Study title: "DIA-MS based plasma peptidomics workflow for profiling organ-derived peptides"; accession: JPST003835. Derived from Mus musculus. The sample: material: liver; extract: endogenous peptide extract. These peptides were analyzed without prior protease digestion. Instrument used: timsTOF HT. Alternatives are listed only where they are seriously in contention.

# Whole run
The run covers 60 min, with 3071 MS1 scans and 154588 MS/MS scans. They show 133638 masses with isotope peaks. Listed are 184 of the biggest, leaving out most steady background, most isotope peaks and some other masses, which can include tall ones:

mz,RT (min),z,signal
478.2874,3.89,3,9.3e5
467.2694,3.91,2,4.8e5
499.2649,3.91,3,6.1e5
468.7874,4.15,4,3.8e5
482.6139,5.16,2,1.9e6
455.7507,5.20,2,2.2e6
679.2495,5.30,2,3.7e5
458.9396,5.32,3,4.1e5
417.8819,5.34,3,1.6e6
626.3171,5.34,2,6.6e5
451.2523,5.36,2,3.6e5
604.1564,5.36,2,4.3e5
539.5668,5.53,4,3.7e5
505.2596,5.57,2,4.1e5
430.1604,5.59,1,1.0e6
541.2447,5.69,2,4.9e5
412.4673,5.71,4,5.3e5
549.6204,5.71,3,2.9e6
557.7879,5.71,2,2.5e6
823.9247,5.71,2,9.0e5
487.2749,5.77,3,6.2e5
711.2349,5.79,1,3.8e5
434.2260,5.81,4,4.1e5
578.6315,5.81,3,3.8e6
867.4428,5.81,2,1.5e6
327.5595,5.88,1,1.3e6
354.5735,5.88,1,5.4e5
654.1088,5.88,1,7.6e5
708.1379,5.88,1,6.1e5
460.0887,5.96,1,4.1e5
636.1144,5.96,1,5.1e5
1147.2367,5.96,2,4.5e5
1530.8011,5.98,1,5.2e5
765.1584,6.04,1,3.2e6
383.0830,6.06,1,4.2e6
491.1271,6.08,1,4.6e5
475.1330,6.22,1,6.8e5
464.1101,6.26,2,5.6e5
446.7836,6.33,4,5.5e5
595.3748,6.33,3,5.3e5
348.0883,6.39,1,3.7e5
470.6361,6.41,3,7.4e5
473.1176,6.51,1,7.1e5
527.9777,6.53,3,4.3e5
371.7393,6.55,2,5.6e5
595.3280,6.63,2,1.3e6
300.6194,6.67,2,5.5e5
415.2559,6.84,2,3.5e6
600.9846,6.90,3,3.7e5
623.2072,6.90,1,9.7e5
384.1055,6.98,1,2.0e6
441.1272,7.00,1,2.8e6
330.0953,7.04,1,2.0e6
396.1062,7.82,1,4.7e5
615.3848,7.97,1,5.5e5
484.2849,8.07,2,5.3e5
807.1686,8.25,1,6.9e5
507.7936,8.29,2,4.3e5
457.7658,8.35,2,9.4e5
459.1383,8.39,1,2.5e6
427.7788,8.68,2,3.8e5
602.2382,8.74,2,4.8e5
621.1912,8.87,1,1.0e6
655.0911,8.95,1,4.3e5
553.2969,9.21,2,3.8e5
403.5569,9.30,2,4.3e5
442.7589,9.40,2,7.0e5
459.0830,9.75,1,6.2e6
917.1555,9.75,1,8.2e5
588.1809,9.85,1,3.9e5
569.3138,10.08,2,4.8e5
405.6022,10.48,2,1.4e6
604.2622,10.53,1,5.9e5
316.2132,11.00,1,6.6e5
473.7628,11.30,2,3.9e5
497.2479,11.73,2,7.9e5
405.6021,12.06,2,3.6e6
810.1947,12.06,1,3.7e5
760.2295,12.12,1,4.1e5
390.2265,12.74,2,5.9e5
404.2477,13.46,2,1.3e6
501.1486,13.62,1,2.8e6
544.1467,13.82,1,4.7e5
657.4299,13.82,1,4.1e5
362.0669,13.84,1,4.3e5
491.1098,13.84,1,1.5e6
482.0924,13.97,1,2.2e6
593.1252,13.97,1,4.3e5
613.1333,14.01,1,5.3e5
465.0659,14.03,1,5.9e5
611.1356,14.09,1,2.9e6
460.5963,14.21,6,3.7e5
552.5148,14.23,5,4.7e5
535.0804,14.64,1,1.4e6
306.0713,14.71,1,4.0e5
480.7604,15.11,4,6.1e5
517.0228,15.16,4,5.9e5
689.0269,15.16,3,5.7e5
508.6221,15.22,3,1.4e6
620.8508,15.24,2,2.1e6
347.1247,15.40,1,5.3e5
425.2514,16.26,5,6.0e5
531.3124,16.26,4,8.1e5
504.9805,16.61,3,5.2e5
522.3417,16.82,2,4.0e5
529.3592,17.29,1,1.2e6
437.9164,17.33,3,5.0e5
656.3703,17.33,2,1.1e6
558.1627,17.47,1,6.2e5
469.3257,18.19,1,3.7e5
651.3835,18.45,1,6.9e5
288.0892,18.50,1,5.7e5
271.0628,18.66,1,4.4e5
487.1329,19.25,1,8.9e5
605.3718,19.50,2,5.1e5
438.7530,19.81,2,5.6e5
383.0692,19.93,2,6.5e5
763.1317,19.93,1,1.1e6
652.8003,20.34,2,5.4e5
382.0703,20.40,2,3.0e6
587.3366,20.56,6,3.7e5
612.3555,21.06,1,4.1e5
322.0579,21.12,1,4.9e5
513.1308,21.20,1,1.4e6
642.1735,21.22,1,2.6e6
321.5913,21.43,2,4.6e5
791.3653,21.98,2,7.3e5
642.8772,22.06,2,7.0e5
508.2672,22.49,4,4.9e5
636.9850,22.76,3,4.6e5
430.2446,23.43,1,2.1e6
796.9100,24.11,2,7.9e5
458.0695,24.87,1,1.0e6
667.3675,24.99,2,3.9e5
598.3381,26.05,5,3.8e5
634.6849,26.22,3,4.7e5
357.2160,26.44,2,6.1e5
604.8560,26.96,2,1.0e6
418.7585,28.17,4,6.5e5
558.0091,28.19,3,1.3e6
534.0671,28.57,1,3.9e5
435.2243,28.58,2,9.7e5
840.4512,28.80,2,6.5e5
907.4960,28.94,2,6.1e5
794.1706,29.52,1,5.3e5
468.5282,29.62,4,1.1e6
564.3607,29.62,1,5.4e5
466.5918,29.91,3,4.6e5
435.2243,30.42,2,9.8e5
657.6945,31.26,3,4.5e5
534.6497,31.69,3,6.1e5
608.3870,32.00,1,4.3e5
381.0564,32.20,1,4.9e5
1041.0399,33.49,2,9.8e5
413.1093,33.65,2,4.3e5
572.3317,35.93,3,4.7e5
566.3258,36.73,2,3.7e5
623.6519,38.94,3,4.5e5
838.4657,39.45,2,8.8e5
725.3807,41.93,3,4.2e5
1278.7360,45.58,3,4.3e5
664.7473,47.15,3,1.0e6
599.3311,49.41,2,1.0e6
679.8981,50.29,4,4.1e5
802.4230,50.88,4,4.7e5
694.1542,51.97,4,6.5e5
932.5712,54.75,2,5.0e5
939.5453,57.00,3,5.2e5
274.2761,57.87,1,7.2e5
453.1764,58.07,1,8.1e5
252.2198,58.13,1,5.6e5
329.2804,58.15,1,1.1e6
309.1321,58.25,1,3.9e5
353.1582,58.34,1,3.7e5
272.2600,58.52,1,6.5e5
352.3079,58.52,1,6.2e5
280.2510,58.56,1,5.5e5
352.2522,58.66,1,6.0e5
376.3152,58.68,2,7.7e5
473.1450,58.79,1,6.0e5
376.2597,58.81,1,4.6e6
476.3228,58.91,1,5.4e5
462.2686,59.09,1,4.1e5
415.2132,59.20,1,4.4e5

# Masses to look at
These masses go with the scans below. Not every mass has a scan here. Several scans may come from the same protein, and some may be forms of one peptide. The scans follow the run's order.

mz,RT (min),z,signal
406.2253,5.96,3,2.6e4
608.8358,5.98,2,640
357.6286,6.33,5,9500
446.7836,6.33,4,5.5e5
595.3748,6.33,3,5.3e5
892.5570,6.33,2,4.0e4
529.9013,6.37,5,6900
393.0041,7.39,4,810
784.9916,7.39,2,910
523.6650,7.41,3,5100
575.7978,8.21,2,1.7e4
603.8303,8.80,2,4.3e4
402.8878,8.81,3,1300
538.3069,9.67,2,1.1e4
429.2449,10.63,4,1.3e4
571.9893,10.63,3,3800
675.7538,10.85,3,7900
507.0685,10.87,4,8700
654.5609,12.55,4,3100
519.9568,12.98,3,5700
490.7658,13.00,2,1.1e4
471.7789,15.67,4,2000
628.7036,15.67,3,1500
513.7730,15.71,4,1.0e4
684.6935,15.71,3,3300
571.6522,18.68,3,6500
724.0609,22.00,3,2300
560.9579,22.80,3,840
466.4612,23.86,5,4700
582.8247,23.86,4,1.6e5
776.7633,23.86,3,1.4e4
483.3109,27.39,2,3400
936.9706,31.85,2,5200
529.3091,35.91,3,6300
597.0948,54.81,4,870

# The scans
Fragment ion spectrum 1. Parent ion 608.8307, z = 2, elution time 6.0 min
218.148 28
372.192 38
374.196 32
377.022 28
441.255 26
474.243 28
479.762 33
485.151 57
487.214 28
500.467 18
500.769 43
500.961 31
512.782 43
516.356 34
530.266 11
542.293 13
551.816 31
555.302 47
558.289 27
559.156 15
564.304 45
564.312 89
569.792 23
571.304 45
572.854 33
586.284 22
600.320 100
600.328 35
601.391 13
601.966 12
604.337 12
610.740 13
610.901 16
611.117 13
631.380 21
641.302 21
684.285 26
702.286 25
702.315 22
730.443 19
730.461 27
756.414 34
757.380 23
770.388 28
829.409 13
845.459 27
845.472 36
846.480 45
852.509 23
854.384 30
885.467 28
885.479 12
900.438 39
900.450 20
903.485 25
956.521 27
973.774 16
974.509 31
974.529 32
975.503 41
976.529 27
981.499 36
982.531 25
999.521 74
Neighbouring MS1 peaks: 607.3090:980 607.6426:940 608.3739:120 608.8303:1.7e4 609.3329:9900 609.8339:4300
Ranking:
1. NKEDVDKAVKA (high, 90%)
Fragment assignments: y2 at 218.148 | b3 at 372.192 | b4 at 487.214 | y5 at 516.356 | y10 2+ at 551.816 | b10-H2O 2+ at 555.302 | a5 at 558.289 | b10 2+ at 564.304 | b5 at 586.284 | parent-NH3 2+ at 600.320 | y6 at 631.380 | b6-NH3 at 684.285 | y7 at 730.443 | b7 at 829.409 | y8 at 845.472 | b8 at 900.438 | y9-H2O at 956.521 | y9 at 974.509 | b9-H2O at 981.499 | b9 at 999.521

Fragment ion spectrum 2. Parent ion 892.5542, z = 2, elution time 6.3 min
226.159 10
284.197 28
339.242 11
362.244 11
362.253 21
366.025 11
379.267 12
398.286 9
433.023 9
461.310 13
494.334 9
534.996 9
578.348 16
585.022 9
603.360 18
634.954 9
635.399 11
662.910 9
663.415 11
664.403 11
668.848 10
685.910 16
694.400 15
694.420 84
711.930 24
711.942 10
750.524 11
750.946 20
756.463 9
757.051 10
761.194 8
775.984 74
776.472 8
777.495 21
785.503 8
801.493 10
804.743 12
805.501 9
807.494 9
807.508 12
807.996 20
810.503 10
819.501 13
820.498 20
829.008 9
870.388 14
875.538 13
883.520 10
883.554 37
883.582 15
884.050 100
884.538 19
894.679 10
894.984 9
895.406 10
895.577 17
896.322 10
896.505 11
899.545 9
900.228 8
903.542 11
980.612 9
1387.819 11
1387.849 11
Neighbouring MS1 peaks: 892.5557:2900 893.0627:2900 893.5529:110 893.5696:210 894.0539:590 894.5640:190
Ranking:
1. AVLLPKKTESQKVKSK (very high, 99%)
Fragment assignments: b3 at 284.197 | int LPK at 339.242 | y3 at 362.244 | b4-H2O at 379.267 | y4 at 461.310 | b5 at 494.334 | y12-NH3 2+ at 685.910 | y12 2+ at 694.420 | b13 2+ at 711.942 | b7 at 750.524 | y13 2+ at 750.946 | b14 2+ at 775.984 | y14 2+ at 807.494 | b15-H2O 2+ at 810.503 | b15 2+ at 819.501 | parent-H2O 2+ at 883.554 | parent-NH3 2+ at 884.050 | b9 at 980.612 | y12 at 1387.819

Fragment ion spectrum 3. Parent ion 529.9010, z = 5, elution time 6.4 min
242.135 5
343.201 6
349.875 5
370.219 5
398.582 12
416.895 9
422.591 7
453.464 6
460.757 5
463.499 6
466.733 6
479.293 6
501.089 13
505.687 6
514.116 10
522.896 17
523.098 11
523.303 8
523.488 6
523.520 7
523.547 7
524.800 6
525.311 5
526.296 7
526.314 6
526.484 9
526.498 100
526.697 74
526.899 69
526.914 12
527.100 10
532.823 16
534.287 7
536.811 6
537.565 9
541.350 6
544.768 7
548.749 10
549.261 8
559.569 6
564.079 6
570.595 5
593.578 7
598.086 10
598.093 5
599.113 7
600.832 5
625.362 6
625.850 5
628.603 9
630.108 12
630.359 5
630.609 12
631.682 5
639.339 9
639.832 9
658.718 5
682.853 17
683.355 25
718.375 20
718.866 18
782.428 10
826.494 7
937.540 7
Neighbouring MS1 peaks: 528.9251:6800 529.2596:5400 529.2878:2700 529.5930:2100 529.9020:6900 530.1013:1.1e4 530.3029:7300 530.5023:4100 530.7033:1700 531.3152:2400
Ranking:
1. QKKDRVAQKKASFLRAQERAAES (low, 60%)
2. something else (low, 40%)
Fragment assignments: b4-NH3 2+ at 242.135 | parent-H2O 5+ at 526.296 | parent-NH3 5+ at 526.498 | parent-NH3 5+ isotope at 526.697 | parent-NH3 5+ 2nd isotope at 526.899 | parent-NH3 5+ 3rd isotope at 527.100 | b9-H2O 2+ at 532.823 | y11 2+ at 639.339 | y12 2+ at 682.853 | y12 2+ isotope at 683.355 | y13 2+ at 718.375 | y14 2+ at 782.428 | b7 at 826.494 | b8-NH3 at 937.540

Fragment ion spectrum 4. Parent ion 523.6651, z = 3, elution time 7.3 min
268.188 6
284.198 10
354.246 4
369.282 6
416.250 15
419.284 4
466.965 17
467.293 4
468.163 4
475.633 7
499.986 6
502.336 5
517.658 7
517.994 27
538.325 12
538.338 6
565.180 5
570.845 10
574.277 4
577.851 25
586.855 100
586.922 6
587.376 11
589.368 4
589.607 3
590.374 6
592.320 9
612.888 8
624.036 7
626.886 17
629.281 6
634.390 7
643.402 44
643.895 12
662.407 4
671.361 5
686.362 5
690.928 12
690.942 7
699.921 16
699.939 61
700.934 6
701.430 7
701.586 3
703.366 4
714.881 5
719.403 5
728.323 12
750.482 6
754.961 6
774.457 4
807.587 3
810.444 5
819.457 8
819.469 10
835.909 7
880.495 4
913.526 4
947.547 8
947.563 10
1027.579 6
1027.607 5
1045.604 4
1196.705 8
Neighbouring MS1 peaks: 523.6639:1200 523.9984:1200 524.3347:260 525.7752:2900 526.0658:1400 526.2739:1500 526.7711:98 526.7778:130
Against scan 2, this peptide measures about 215.12 Da lighter. Shared peaks include that scan's b3. Shifted by that mass, divided by the ion's charge: scan 2's y12 2+ to 586.855 (y10 2+ here), y13 2+ to 643.402 (y11 2+ here), y14 2+ to 699.939 (y12 2+ here).
Ranking:
1. AVLLPKKTESQKVK (very high, 99%)
Fragment assignments: b3 at 284.198 | y12 3+ at 466.965 | y13 3+ at 499.986 | y4 at 502.336 | parent-H2O 3+ at 517.658 | parent-NH3 3+ at 517.994 | y9 2+ at 538.325 | y10-H2O 2+ at 577.851 | y10 2+ at 586.855 | y5 at 589.368 | y11-H2O 2+ at 634.390 | y11 2+ at 643.402 | b12 2+ at 662.407 | y12-H2O 2+ at 690.928 | y12 2+ at 699.939 | y7 at 819.457 | y8 at 947.547

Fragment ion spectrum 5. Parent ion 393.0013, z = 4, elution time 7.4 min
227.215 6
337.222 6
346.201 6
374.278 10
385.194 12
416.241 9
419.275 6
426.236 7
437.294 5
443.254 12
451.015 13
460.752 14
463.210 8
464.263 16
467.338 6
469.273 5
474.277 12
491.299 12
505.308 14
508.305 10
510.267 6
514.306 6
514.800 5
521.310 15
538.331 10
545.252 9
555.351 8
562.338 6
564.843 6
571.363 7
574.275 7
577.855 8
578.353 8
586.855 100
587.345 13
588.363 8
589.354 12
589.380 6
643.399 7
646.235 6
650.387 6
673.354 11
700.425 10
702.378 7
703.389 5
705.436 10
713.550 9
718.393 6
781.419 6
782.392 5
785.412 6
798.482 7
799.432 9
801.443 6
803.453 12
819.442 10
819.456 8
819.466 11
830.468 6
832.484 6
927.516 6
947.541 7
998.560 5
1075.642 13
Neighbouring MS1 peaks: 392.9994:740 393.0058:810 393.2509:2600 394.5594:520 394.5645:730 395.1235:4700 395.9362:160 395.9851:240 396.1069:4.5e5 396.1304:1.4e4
The same neutral mass as scan 4, at another charge and at about the same time. Recurring here: scan 4's y7, y8, y9 2+, y10 2+ and y11 2+.
Ranking:
1. AVLLPKKTESQKVK (high, 90%)
Fragment assignments: y3 at 374.278 | int LPKK at 467.338 | y8 2+ at 474.277 | y9 2+ at 538.331 | y5-H2O at 571.363 | y10-H2O 2+ at 577.855 | y10-H2O 2+ isotope at 578.353 | y10 2+ at 586.855 | b11-H2O 2+ at 589.354 | y11 2+ at 643.399 | y7-H2O at 801.443 | y7 at 819.456 | y8 at 947.541 | y9 at 1075.642

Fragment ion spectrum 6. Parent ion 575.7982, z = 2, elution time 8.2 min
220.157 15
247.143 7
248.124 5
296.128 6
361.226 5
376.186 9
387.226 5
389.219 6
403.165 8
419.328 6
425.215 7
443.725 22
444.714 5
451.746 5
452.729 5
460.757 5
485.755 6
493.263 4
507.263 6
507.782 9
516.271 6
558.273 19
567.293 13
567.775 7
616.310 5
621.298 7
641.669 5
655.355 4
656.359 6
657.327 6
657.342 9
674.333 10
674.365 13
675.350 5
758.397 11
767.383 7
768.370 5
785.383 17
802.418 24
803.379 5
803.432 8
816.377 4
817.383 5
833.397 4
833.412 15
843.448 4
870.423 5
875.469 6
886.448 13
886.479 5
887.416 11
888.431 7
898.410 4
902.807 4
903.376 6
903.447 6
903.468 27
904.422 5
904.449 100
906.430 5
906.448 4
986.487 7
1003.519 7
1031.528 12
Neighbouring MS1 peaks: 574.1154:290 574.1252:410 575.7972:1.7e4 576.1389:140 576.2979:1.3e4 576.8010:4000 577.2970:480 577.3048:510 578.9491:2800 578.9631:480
Ranking:
1. FVAAREQTQT (very high, 99%)
Fragment assignments: b2 at 247.143 | y2 at 248.124 | a4 at 361.226 | b4 at 389.219 | b8-NH3 2+ at 443.725 | y8 2+ at 452.729 | y9-H2O 2+ at 493.263 | b9-H2O 2+ at 507.263 | b9 2+ at 516.271 | b6-H2O at 656.359 | b6-NH3 at 657.342 | b6 at 674.365 | b7 at 802.418 | y7-NH3 at 816.377 | y7 at 833.412 | a8 at 875.469 | b8-NH3 at 886.448 | y8-NH3 at 887.416 | b8 at 903.468 | y8 at 904.449 | y9-NH3 at 986.487 | y9 at 1003.519 | b9 at 1031.528

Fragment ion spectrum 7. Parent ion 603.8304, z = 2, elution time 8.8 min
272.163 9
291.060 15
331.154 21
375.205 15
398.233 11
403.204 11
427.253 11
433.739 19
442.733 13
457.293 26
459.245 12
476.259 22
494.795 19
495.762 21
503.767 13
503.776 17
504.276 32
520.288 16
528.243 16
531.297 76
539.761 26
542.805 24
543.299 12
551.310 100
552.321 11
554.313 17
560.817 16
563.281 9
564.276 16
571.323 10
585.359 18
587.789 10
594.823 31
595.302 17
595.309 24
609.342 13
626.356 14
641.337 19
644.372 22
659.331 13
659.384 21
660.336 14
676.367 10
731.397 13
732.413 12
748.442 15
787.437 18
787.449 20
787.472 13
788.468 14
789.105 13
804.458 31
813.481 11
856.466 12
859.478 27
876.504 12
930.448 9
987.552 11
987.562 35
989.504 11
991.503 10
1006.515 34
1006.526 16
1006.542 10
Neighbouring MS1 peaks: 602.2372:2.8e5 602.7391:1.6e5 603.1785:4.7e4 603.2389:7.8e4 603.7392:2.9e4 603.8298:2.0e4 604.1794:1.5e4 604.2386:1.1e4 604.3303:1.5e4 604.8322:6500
Ranking:
1. TVAMKISQKNS (very high, 99%)
Fragment assignments: b3 at 272.163 | a4 at 375.205 | b4 at 403.204 | y8-H2O 2+ at 459.245 | y9 2+ at 503.767 | b5 at 531.297 | b10-NH3 2+ at 542.805 | b10 2+ at 551.310 | y5 at 563.281 | parent-H2O 2+ at 594.823 | parent-NH3 2+ at 595.309 | b6 at 644.372 | y6-NH3 at 659.331 | y6 at 676.367 | y7-NH3 at 787.437 | y7 at 804.458 | b8 at 859.478 | b9 at 987.562 | y9-NH3 at 989.504 | y9 at 1006.542

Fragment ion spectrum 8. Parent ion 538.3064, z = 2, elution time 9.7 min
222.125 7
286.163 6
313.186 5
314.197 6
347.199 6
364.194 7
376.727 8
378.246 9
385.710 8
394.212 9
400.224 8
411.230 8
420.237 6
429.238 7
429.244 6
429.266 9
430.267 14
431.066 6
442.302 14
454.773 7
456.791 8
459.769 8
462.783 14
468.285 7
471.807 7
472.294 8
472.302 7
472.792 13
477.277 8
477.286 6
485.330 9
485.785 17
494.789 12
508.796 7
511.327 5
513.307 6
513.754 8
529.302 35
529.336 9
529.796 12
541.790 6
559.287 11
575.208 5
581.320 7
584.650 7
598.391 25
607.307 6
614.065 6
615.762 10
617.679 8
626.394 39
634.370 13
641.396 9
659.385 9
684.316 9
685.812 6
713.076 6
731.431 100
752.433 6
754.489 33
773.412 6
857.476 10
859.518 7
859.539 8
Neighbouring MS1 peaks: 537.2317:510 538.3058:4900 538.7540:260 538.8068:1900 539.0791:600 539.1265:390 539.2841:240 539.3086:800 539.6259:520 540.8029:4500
Ranking:
1. SEKPSKSLLS (very high, 99%)
Fragment assignments: int KPS at 313.186 | b8-H2O 2+ at 420.237 | b8 2+ at 429.238 | y8 2+ at 430.267 | int KSLL at 442.302 | b9-NH3 2+ at 477.277 | b9 2+ at 485.785 | y9 2+ at 494.789 | int PSKSL at 513.307 | parent-H2O 2+ at 529.302 | y5-H2O at 529.336 | parent-NH3 2+ at 529.796 | y6 at 634.370 | y7 at 731.431 | b8 at 857.476 | y8 at 859.518

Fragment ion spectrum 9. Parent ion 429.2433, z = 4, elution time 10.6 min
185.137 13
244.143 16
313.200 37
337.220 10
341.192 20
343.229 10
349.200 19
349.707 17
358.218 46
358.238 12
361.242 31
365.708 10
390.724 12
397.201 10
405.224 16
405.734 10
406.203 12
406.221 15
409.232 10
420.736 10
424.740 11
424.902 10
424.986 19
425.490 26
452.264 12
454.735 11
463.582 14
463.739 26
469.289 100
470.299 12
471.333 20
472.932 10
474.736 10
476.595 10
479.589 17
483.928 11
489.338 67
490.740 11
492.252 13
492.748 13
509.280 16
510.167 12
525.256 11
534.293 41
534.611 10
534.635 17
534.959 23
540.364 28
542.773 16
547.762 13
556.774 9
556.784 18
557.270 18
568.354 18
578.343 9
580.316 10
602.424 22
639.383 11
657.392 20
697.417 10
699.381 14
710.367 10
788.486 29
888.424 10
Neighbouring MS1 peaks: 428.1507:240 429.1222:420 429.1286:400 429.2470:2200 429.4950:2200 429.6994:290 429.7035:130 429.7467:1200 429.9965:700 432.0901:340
Ranking:
1. RSPKVENDGELKTKL (very high, 99%)
Fragment assignments: b2 at 244.143 | a3 at 313.200 | b3 at 341.192 | y3-H2O at 343.229 | b6 2+ at 349.200 | y3 at 361.242 | b7 2+ at 406.221 | parent-H2O 4+ at 424.740 | parent-NH3 4+ at 424.986 | y8 2+ at 452.264 | b8-H2O 2+ at 454.735 | b8 2+ at 463.739 | b4 at 469.289 | y4-H2O at 471.333 | y4 at 489.338 | b9 2+ at 492.252 | b9 2+ isotope at 492.748 | y9 2+ at 509.280 | a5 at 540.364 | b10-H2O 2+ at 547.762 | b10 2+ at 556.774 | b5 at 568.354 | y5 at 602.424 | y7 at 788.486

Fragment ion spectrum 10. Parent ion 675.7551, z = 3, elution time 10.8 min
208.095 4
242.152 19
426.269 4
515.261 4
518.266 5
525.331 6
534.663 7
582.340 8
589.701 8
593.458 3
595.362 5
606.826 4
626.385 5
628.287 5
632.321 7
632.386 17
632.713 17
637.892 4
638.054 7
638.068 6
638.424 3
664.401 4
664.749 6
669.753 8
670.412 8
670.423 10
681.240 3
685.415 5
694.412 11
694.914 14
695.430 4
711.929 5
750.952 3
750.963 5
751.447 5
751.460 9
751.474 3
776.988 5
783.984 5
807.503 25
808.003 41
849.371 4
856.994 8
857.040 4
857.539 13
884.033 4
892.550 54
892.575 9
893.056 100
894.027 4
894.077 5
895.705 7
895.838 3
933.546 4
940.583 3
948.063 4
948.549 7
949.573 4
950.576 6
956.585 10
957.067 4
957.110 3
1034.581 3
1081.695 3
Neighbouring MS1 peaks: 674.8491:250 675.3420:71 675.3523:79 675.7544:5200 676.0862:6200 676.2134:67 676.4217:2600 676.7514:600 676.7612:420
Relative to scan 2, this peptide measures about 241.15 Da heavier. The peaks in common include scan 2's y12 2+, y13 2+ and y14 2+.
Ranking:
1. IQAVLLPKKTESQKVKSK (high, 90%)
Fragment assignments: b2 at 242.152 | b5 at 525.331 | b6 at 638.424 | parent-H2O 3+ at 669.753 | y12-H2O 2+ at 685.415 | y12 2+ at 694.412 | y12 2+ isotope at 694.914 | y13 2+ at 750.963 | y14 2+ at 807.503 | y14 2+ isotope at 808.003 | y15 2+ at 857.040 | y16-NH3 2+ at 884.033 | y16 2+ at 892.550 | y16 2+ isotope at 893.056 | y8 at 933.546 | y17-NH3 2+ at 948.063 | y17 2+ at 956.585 | y9 at 1034.581

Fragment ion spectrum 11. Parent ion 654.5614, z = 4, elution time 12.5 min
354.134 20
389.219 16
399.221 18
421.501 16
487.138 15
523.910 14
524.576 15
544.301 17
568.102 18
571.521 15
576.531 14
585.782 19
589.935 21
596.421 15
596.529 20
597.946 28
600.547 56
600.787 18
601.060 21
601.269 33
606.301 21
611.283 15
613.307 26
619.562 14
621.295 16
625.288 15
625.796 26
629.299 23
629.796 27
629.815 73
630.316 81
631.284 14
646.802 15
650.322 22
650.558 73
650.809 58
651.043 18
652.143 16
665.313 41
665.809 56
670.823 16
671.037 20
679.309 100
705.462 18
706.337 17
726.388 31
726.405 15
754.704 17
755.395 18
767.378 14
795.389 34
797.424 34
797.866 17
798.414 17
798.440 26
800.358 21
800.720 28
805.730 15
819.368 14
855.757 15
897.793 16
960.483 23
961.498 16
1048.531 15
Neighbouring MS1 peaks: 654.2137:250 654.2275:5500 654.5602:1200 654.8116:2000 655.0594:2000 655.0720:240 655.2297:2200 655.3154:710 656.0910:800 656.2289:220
Ranking:
1. TDHFQYSRQGHPNSYALSRHDV (high, 90%)
Fragment assignments: b3 at 354.134 | y7 2+ at 399.221 | y5 at 613.307 | y11-NH3 2+ at 621.295 | y21 4+ at 629.299 | y11 2+ at 629.815 | y11 2+ isotope at 630.316 | b11 2+ at 679.309 | y6 at 726.388 | y19 3+ at 754.704 | y7 at 797.424 | b14-H2O 2+ at 819.368 | y8 at 960.483

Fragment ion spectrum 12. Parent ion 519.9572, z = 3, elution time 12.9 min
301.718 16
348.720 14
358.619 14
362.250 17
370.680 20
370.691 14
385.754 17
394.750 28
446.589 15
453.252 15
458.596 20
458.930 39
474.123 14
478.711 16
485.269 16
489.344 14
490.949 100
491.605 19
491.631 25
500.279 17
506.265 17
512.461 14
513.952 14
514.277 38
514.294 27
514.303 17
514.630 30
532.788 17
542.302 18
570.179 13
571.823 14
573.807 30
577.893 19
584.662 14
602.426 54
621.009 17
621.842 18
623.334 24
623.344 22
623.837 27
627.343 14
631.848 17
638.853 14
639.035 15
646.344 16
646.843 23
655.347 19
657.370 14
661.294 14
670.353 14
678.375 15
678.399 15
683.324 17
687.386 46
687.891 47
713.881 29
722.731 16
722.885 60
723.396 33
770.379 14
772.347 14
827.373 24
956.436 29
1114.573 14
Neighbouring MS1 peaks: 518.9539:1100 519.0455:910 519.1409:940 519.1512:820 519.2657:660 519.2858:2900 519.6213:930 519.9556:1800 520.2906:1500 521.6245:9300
Ranking:
1. SPKVENDGELKTKL (very high, 99%)
Fragment assignments: y5 2+ at 301.718 | y7 2+ at 394.750 | y12 3+ at 458.596 | b9 2+ at 478.711 | y4 at 489.344 | y13 3+ at 490.949 | y9-H2O 2+ at 500.279 | parent-H2O 3+ at 513.952 | parent-NH3 3+ at 514.277 | y10 2+ at 573.807 | y5 at 602.426 | y11 2+ at 623.334 | y11 2+ isotope at 623.837 | b6 at 655.347 | y12-H2O 2+ at 678.375 | y12 2+ at 687.386 | y12 2+ isotope at 687.891 | b13 2+ at 713.881 | b7 at 770.379 | b8 at 827.373 | b9 at 956.436

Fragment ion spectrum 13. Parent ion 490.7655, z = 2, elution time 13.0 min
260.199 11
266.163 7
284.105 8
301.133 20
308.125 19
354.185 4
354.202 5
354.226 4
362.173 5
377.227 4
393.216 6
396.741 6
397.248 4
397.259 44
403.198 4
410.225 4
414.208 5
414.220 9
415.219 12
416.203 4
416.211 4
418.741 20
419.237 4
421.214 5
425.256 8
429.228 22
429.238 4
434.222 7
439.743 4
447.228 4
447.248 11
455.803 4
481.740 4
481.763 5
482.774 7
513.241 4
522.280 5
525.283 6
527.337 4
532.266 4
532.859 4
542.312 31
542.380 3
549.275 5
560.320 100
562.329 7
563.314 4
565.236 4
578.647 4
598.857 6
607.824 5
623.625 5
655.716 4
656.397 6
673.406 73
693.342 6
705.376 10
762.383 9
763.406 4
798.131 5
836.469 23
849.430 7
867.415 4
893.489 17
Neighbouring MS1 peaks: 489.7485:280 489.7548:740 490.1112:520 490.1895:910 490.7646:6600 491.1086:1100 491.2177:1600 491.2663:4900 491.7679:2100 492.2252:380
Ranking:
1. SGYIYHKL (very high, 99%)
Fragment assignments: y2 at 260.199 | int HK at 266.163 | int YH at 301.133 | b3 at 308.125 | a4 at 393.216 | y3 at 397.259 | b4-H2O at 403.198 | y6-NH3 2+ at 410.225 | b7-H2O 2+ at 416.211 | y6 2+ at 418.741 | b4 at 421.214 | int YHK at 429.228 | y7 2+ at 447.248 | parent-H2O 2+ at 481.763 | y4-H2O at 542.312 | y4 at 560.320 | y5 at 673.406 | y6 at 836.469 | b7 at 849.430 | y7 at 893.489

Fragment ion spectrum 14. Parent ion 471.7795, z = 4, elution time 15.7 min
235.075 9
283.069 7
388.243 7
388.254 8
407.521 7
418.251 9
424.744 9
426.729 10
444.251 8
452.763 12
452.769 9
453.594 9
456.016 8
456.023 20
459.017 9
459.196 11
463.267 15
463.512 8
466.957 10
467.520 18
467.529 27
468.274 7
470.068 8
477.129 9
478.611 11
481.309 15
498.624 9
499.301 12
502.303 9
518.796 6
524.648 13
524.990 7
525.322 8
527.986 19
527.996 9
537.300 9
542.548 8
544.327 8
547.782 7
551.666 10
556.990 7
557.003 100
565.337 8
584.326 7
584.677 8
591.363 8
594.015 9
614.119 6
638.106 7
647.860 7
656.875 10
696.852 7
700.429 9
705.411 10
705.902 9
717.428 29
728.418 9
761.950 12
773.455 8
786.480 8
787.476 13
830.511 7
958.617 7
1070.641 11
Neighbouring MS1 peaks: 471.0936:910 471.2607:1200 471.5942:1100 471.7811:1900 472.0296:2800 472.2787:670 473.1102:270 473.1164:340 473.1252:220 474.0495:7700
Ranking:
1. NTPMVRINKISKNAGLK (high, 90%)
Fragment assignments: y4 at 388.254 | parent-NH3 4+ at 467.520 | y5 at 502.303 | b9-H2O 2+ at 518.796 | y14 3+ at 524.648 | y15 3+ at 557.003 | b10 2+ at 584.326 | y7 at 717.428 | y14 2+ at 786.480 | y8 at 830.511 | y9 at 958.617

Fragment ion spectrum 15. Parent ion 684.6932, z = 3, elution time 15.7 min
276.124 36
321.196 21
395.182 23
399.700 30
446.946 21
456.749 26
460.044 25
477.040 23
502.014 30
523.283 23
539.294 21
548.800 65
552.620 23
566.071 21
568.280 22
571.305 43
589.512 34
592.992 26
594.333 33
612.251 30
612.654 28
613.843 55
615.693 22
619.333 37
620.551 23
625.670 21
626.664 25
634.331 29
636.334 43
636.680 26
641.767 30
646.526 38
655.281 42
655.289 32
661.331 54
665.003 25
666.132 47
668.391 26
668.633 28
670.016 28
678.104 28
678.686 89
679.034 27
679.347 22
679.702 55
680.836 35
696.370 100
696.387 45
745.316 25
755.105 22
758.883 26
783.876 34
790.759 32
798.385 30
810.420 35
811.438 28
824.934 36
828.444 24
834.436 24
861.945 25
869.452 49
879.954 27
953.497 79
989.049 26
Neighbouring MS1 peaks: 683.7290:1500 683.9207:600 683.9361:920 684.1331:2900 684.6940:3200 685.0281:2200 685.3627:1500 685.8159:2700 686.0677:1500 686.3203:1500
Ranking:
1. SGAVQLREDGKIHWAKEQ (high, 90%)
Fragment assignments: y2 at 276.124 | int HWA at 395.182 | y6 2+ at 399.700 | y9 2+ at 548.800 | b11 2+ at 571.305 | b12-NH3 2+ at 619.333 | y16 3+ at 636.680 | y5 at 661.331 | parent-H2O 3+ at 678.686 | b13 2+ at 696.370 | y6 at 798.385 | b15 2+ at 824.934 | y14 2+ at 869.452 | b17 2+ at 953.497

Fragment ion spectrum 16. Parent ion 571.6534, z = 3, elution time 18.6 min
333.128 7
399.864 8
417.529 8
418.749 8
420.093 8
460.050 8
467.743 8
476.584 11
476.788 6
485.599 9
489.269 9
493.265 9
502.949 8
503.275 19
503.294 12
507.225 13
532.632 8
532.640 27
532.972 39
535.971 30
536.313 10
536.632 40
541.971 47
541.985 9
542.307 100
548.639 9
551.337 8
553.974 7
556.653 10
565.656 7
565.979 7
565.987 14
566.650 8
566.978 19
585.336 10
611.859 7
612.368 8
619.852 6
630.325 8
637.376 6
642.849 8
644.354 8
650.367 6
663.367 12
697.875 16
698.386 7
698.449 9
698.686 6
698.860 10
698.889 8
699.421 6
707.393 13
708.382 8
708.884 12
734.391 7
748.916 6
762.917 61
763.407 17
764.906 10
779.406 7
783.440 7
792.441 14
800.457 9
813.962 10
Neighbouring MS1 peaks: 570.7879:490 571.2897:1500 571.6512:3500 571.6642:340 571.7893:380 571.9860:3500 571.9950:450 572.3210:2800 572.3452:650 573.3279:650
Ranking: not identified

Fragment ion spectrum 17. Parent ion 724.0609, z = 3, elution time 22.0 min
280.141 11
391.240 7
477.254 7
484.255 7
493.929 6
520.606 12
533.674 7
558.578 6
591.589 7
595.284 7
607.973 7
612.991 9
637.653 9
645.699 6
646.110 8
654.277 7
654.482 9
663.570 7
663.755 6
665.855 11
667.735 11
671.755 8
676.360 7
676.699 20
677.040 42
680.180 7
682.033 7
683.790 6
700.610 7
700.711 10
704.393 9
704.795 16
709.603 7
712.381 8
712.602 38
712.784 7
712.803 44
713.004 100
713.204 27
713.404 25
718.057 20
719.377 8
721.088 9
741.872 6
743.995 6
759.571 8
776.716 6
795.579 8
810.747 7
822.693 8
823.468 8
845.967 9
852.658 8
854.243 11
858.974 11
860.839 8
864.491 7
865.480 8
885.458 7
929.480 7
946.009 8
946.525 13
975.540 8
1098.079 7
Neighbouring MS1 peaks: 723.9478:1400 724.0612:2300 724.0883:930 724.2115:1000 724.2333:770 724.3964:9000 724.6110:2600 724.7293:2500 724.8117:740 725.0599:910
Ranking:
1. AAHSIDTLGSASARKEIAMIK (high, 90%)
Fragment assignments: b3 at 280.141 | y3 at 391.240 | b6 at 595.284 | y19 3+ at 676.699 | y19 3+ isotope at 677.040 | y6 at 704.393 | parent-H2O 3+ at 718.057 | y16 2+ at 845.967 | y18 2+ at 946.009

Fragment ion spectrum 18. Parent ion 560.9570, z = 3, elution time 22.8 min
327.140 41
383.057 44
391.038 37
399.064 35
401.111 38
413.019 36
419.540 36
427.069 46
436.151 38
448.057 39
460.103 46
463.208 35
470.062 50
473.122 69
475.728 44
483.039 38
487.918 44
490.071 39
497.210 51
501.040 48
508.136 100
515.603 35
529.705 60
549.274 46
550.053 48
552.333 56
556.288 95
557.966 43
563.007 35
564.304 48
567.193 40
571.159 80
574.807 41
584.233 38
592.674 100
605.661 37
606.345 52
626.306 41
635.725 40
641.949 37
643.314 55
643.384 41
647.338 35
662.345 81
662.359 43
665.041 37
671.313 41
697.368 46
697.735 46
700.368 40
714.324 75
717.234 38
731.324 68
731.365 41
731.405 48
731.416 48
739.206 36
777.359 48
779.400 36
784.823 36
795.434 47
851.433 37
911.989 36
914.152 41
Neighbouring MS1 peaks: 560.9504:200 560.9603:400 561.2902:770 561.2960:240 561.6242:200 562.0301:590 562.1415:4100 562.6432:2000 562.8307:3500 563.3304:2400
Ranking: not identified

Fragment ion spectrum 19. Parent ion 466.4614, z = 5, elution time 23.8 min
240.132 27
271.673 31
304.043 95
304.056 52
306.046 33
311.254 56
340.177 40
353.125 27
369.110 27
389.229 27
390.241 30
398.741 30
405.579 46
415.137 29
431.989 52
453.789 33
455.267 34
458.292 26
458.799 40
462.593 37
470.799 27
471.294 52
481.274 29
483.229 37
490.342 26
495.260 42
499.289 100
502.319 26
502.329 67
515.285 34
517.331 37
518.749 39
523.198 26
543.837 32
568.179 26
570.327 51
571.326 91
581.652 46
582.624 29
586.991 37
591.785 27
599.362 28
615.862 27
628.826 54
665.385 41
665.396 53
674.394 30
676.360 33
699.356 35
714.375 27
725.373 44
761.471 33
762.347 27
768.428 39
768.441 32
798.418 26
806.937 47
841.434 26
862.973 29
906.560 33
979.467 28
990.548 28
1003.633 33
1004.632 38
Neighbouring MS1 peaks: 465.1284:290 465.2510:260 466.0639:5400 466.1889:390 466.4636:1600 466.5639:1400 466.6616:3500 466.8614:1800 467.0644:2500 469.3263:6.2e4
Ranking:
1. AGLKEAPENWQTPKIYLKNK (high, 90%)
Fragment assignments: int IYL at 390.241 | y7 2+ at 453.789 | a5 at 471.294 | b5-H2O at 481.274 | b5 at 499.289 | y8 2+ at 502.319 | y4 at 502.329 | y9-H2O 2+ at 543.837 | b6 at 570.327 | y14 3+ at 586.991 | y5 at 665.396 | y7 at 906.560 | y8 at 1003.633 | y8 isotope at 1004.632

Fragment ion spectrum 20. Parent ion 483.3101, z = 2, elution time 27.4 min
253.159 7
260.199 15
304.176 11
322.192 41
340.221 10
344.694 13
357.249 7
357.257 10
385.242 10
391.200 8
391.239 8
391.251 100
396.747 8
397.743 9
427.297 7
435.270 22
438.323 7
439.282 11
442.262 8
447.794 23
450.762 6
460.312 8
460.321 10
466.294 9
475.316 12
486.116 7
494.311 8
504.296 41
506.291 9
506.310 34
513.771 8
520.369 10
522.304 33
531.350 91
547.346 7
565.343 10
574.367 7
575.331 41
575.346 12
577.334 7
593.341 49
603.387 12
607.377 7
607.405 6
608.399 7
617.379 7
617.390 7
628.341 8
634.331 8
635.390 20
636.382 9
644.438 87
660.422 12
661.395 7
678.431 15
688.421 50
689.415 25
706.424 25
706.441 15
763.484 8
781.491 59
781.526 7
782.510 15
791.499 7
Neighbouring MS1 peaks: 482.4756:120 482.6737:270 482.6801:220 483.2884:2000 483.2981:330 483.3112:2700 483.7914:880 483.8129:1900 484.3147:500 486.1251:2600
Ranking:
1. ALHLASLIK (very high, 99%)
Fragment assignments: y2 at 260.199 | b3-H2O at 304.176 | b3 at 322.192 | int LASL at 385.242 | y7 2+ at 391.251 | b4 at 435.270 | y8-NH3 2+ at 439.282 | y8 2+ at 447.794 | y4 at 460.312 | b5 at 506.310 | y5 at 531.350 | a6 at 565.343 | b6-H2O at 575.331 | b6 at 593.341 | y6 at 644.438 | a7 at 678.431 | b7-H2O at 688.421 | b7 at 706.424 | y7-H2O at 763.484 | y7 at 781.491

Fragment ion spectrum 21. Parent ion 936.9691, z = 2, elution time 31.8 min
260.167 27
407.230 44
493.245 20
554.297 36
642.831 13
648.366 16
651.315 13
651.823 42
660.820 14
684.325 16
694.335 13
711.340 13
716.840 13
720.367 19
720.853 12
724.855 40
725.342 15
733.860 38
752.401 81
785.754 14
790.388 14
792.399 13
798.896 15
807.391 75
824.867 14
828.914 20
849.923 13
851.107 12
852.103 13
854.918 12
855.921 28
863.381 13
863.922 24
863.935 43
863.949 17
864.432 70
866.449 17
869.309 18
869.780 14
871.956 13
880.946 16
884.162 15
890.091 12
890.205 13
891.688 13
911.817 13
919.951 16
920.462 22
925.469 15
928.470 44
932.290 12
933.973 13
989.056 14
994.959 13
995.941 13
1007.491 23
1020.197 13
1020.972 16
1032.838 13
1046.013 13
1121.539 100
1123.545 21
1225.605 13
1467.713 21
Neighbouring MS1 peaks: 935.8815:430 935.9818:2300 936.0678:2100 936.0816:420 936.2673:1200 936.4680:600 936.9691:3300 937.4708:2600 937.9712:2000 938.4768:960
Ranking:
1. VTQYRSGQSNPTFFLQ (very high, 99%)
Fragment assignments: y3 at 407.230 | int PTFF at 493.245 | y4 at 554.297 | b12-H2O 2+ at 651.315 | b13-H2O 2+ at 724.855 | b13-NH3 2+ at 725.342 | b13 2+ at 733.860 | y6 at 752.401 | b7 at 792.399 | b14 2+ at 807.391 | b15-H2O 2+ at 854.918 | b15 2+ at 863.935 | b15 2+ isotope at 864.432 | y7 at 866.449 | b8 at 920.462 | parent-NH3 2+ at 928.470 | b9 at 1007.491 | b10 at 1121.539 | y11 at 1225.605

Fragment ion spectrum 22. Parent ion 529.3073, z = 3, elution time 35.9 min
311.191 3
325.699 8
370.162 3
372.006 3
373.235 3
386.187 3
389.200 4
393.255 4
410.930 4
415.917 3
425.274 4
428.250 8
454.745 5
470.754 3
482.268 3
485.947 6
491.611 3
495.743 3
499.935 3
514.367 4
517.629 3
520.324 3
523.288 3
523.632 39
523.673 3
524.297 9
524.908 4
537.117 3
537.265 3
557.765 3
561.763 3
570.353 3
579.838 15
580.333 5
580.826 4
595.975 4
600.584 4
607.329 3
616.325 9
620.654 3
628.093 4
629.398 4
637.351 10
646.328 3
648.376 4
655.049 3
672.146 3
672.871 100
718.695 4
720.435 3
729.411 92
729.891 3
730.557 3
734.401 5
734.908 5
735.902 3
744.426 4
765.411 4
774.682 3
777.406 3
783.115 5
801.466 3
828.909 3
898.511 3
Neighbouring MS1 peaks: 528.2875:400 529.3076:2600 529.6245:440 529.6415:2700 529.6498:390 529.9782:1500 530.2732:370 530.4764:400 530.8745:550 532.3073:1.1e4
Ranking:
1. KLADLMERDRLLL (very high, 99%)
Fragment assignments: y6 2+ at 393.255 | b4 at 428.250 | b8-NH3 2+ at 470.754 | y4 at 514.367 | y8 2+ at 523.288 | parent-NH3 3+ at 523.632 | y9 2+ at 579.838 | y5 at 629.398 | y10 2+ at 637.351 | y11 2+ at 672.871 | y12 2+ at 729.411

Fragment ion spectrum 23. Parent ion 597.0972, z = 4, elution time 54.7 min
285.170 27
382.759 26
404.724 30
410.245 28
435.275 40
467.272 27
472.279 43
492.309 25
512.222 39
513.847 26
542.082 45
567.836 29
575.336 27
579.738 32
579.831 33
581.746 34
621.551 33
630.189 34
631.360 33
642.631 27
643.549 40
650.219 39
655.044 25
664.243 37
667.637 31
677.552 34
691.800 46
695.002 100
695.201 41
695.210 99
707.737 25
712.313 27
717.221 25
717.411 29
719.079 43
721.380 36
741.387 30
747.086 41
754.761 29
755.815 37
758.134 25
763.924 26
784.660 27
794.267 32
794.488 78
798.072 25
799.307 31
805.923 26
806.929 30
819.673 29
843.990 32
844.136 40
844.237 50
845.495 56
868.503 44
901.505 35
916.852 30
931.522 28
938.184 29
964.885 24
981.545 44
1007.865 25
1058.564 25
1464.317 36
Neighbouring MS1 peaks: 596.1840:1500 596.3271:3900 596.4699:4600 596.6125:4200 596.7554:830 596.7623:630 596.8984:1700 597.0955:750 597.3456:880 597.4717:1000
Ranking: none found

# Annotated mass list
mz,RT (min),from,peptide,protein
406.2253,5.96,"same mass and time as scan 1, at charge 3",NKEDVDKAVKA,-
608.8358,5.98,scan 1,NKEDVDKAVKA,-
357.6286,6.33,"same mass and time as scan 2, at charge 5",AVLLPKKTESQKVKSK,H2aj
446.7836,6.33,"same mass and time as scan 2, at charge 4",AVLLPKKTESQKVKSK,H2aj
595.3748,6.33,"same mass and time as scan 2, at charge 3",AVLLPKKTESQKVKSK,H2aj
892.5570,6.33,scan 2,AVLLPKKTESQKVKSK,H2aj
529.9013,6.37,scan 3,QKKDRVAQKKASFLRAQERAAES (uncertain),"Rpl5, if the peptide is right"
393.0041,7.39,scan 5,AVLLPKKTESQKVK,H2aj
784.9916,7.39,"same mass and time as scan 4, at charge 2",AVLLPKKTESQKVK,H2aj
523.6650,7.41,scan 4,AVLLPKKTESQKVK,H2aj
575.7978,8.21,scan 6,FVAAREQTQT,Cbs
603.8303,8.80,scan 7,TVAMKISQKNS,Aldh1a1
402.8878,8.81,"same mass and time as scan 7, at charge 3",TVAMKISQKNS,Aldh1a1
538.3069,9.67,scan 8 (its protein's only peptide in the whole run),SEKPSKSLLS,Zfr (rests on one peptide)
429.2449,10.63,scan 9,RSPKVENDGELKTKL,Slco1a1
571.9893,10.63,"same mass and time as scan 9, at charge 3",RSPKVENDGELKTKL,Slco1a1
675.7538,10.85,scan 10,IQAVLLPKKTESQKVKSK,H2aj
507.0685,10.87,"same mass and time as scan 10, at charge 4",IQAVLLPKKTESQKVKSK,H2aj
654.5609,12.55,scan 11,TDHFQYSRQGHPNSYALSRHDV,Slc35e1
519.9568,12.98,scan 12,SPKVENDGELKTKL,Slco1a1
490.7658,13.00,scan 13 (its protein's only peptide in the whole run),SGYIYHKL,Upf1 (rests on one peptide)
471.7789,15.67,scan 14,NTPMVRINKISKNAGLK,Cbs
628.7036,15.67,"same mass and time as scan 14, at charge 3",NTPMVRINKISKNAGLK,Cbs
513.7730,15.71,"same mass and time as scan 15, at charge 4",SGAVQLREDGKIHWAKEQ,Gart
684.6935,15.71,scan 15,SGAVQLREDGKIHWAKEQ,Gart
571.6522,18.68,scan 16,no label,-
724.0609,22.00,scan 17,AAHSIDTLGSASARKEIAMIK,Acad11
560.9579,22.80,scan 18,no label,-
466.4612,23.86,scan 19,AGLKEAPENWQTPKIYLKNK,Aurkaip1
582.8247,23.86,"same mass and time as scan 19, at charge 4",AGLKEAPENWQTPKIYLKNK,Aurkaip1
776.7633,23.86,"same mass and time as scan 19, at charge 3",AGLKEAPENWQTPKIYLKNK,Aurkaip1
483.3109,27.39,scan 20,ALHLASLIK,Aldh1a1
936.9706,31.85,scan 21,VTQYRSGQSNPTFFLQ,Acad11
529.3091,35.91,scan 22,KLADLMERDRLLL,Aldh1a1 (or a close relative)
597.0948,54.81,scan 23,no label,-

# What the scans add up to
- Scans 2, 4, 5 and 10: 3 peptides of Histone H2A.J (H2aj, Q8R1M2). These scans cover residues 112-129 of its 129 residues.
- Scans 6 and 14: 2 peptides of Cystathionine beta-synthase (Cbs, Q91WT9). These scans cover residues 83-99 and 552-561 of its 561 residues.
- Scans 7, 20 and 22: 3 peptides of Aldehyde dehydrogenase 1A1 (Aldh1a1, P24549). These scans cover residues 91-103, 202-210 and 491-501 of its 501 residues. 1 of the peptides could also come from a close relative.
- Scans 9 and 12: 2 peptides of Solute carrier organic anion transporter family member 1A1 (Slco1a1, Q9QXZ6). These scans cover residues 656-670 of its 670 residues.
- Scans 17 and 21: 2 peptides of Acyl-CoA dehydrogenase family member 11 (Acad11, Q80XL6). These scans cover residues 44-59 and 690-710 of its 779 residues.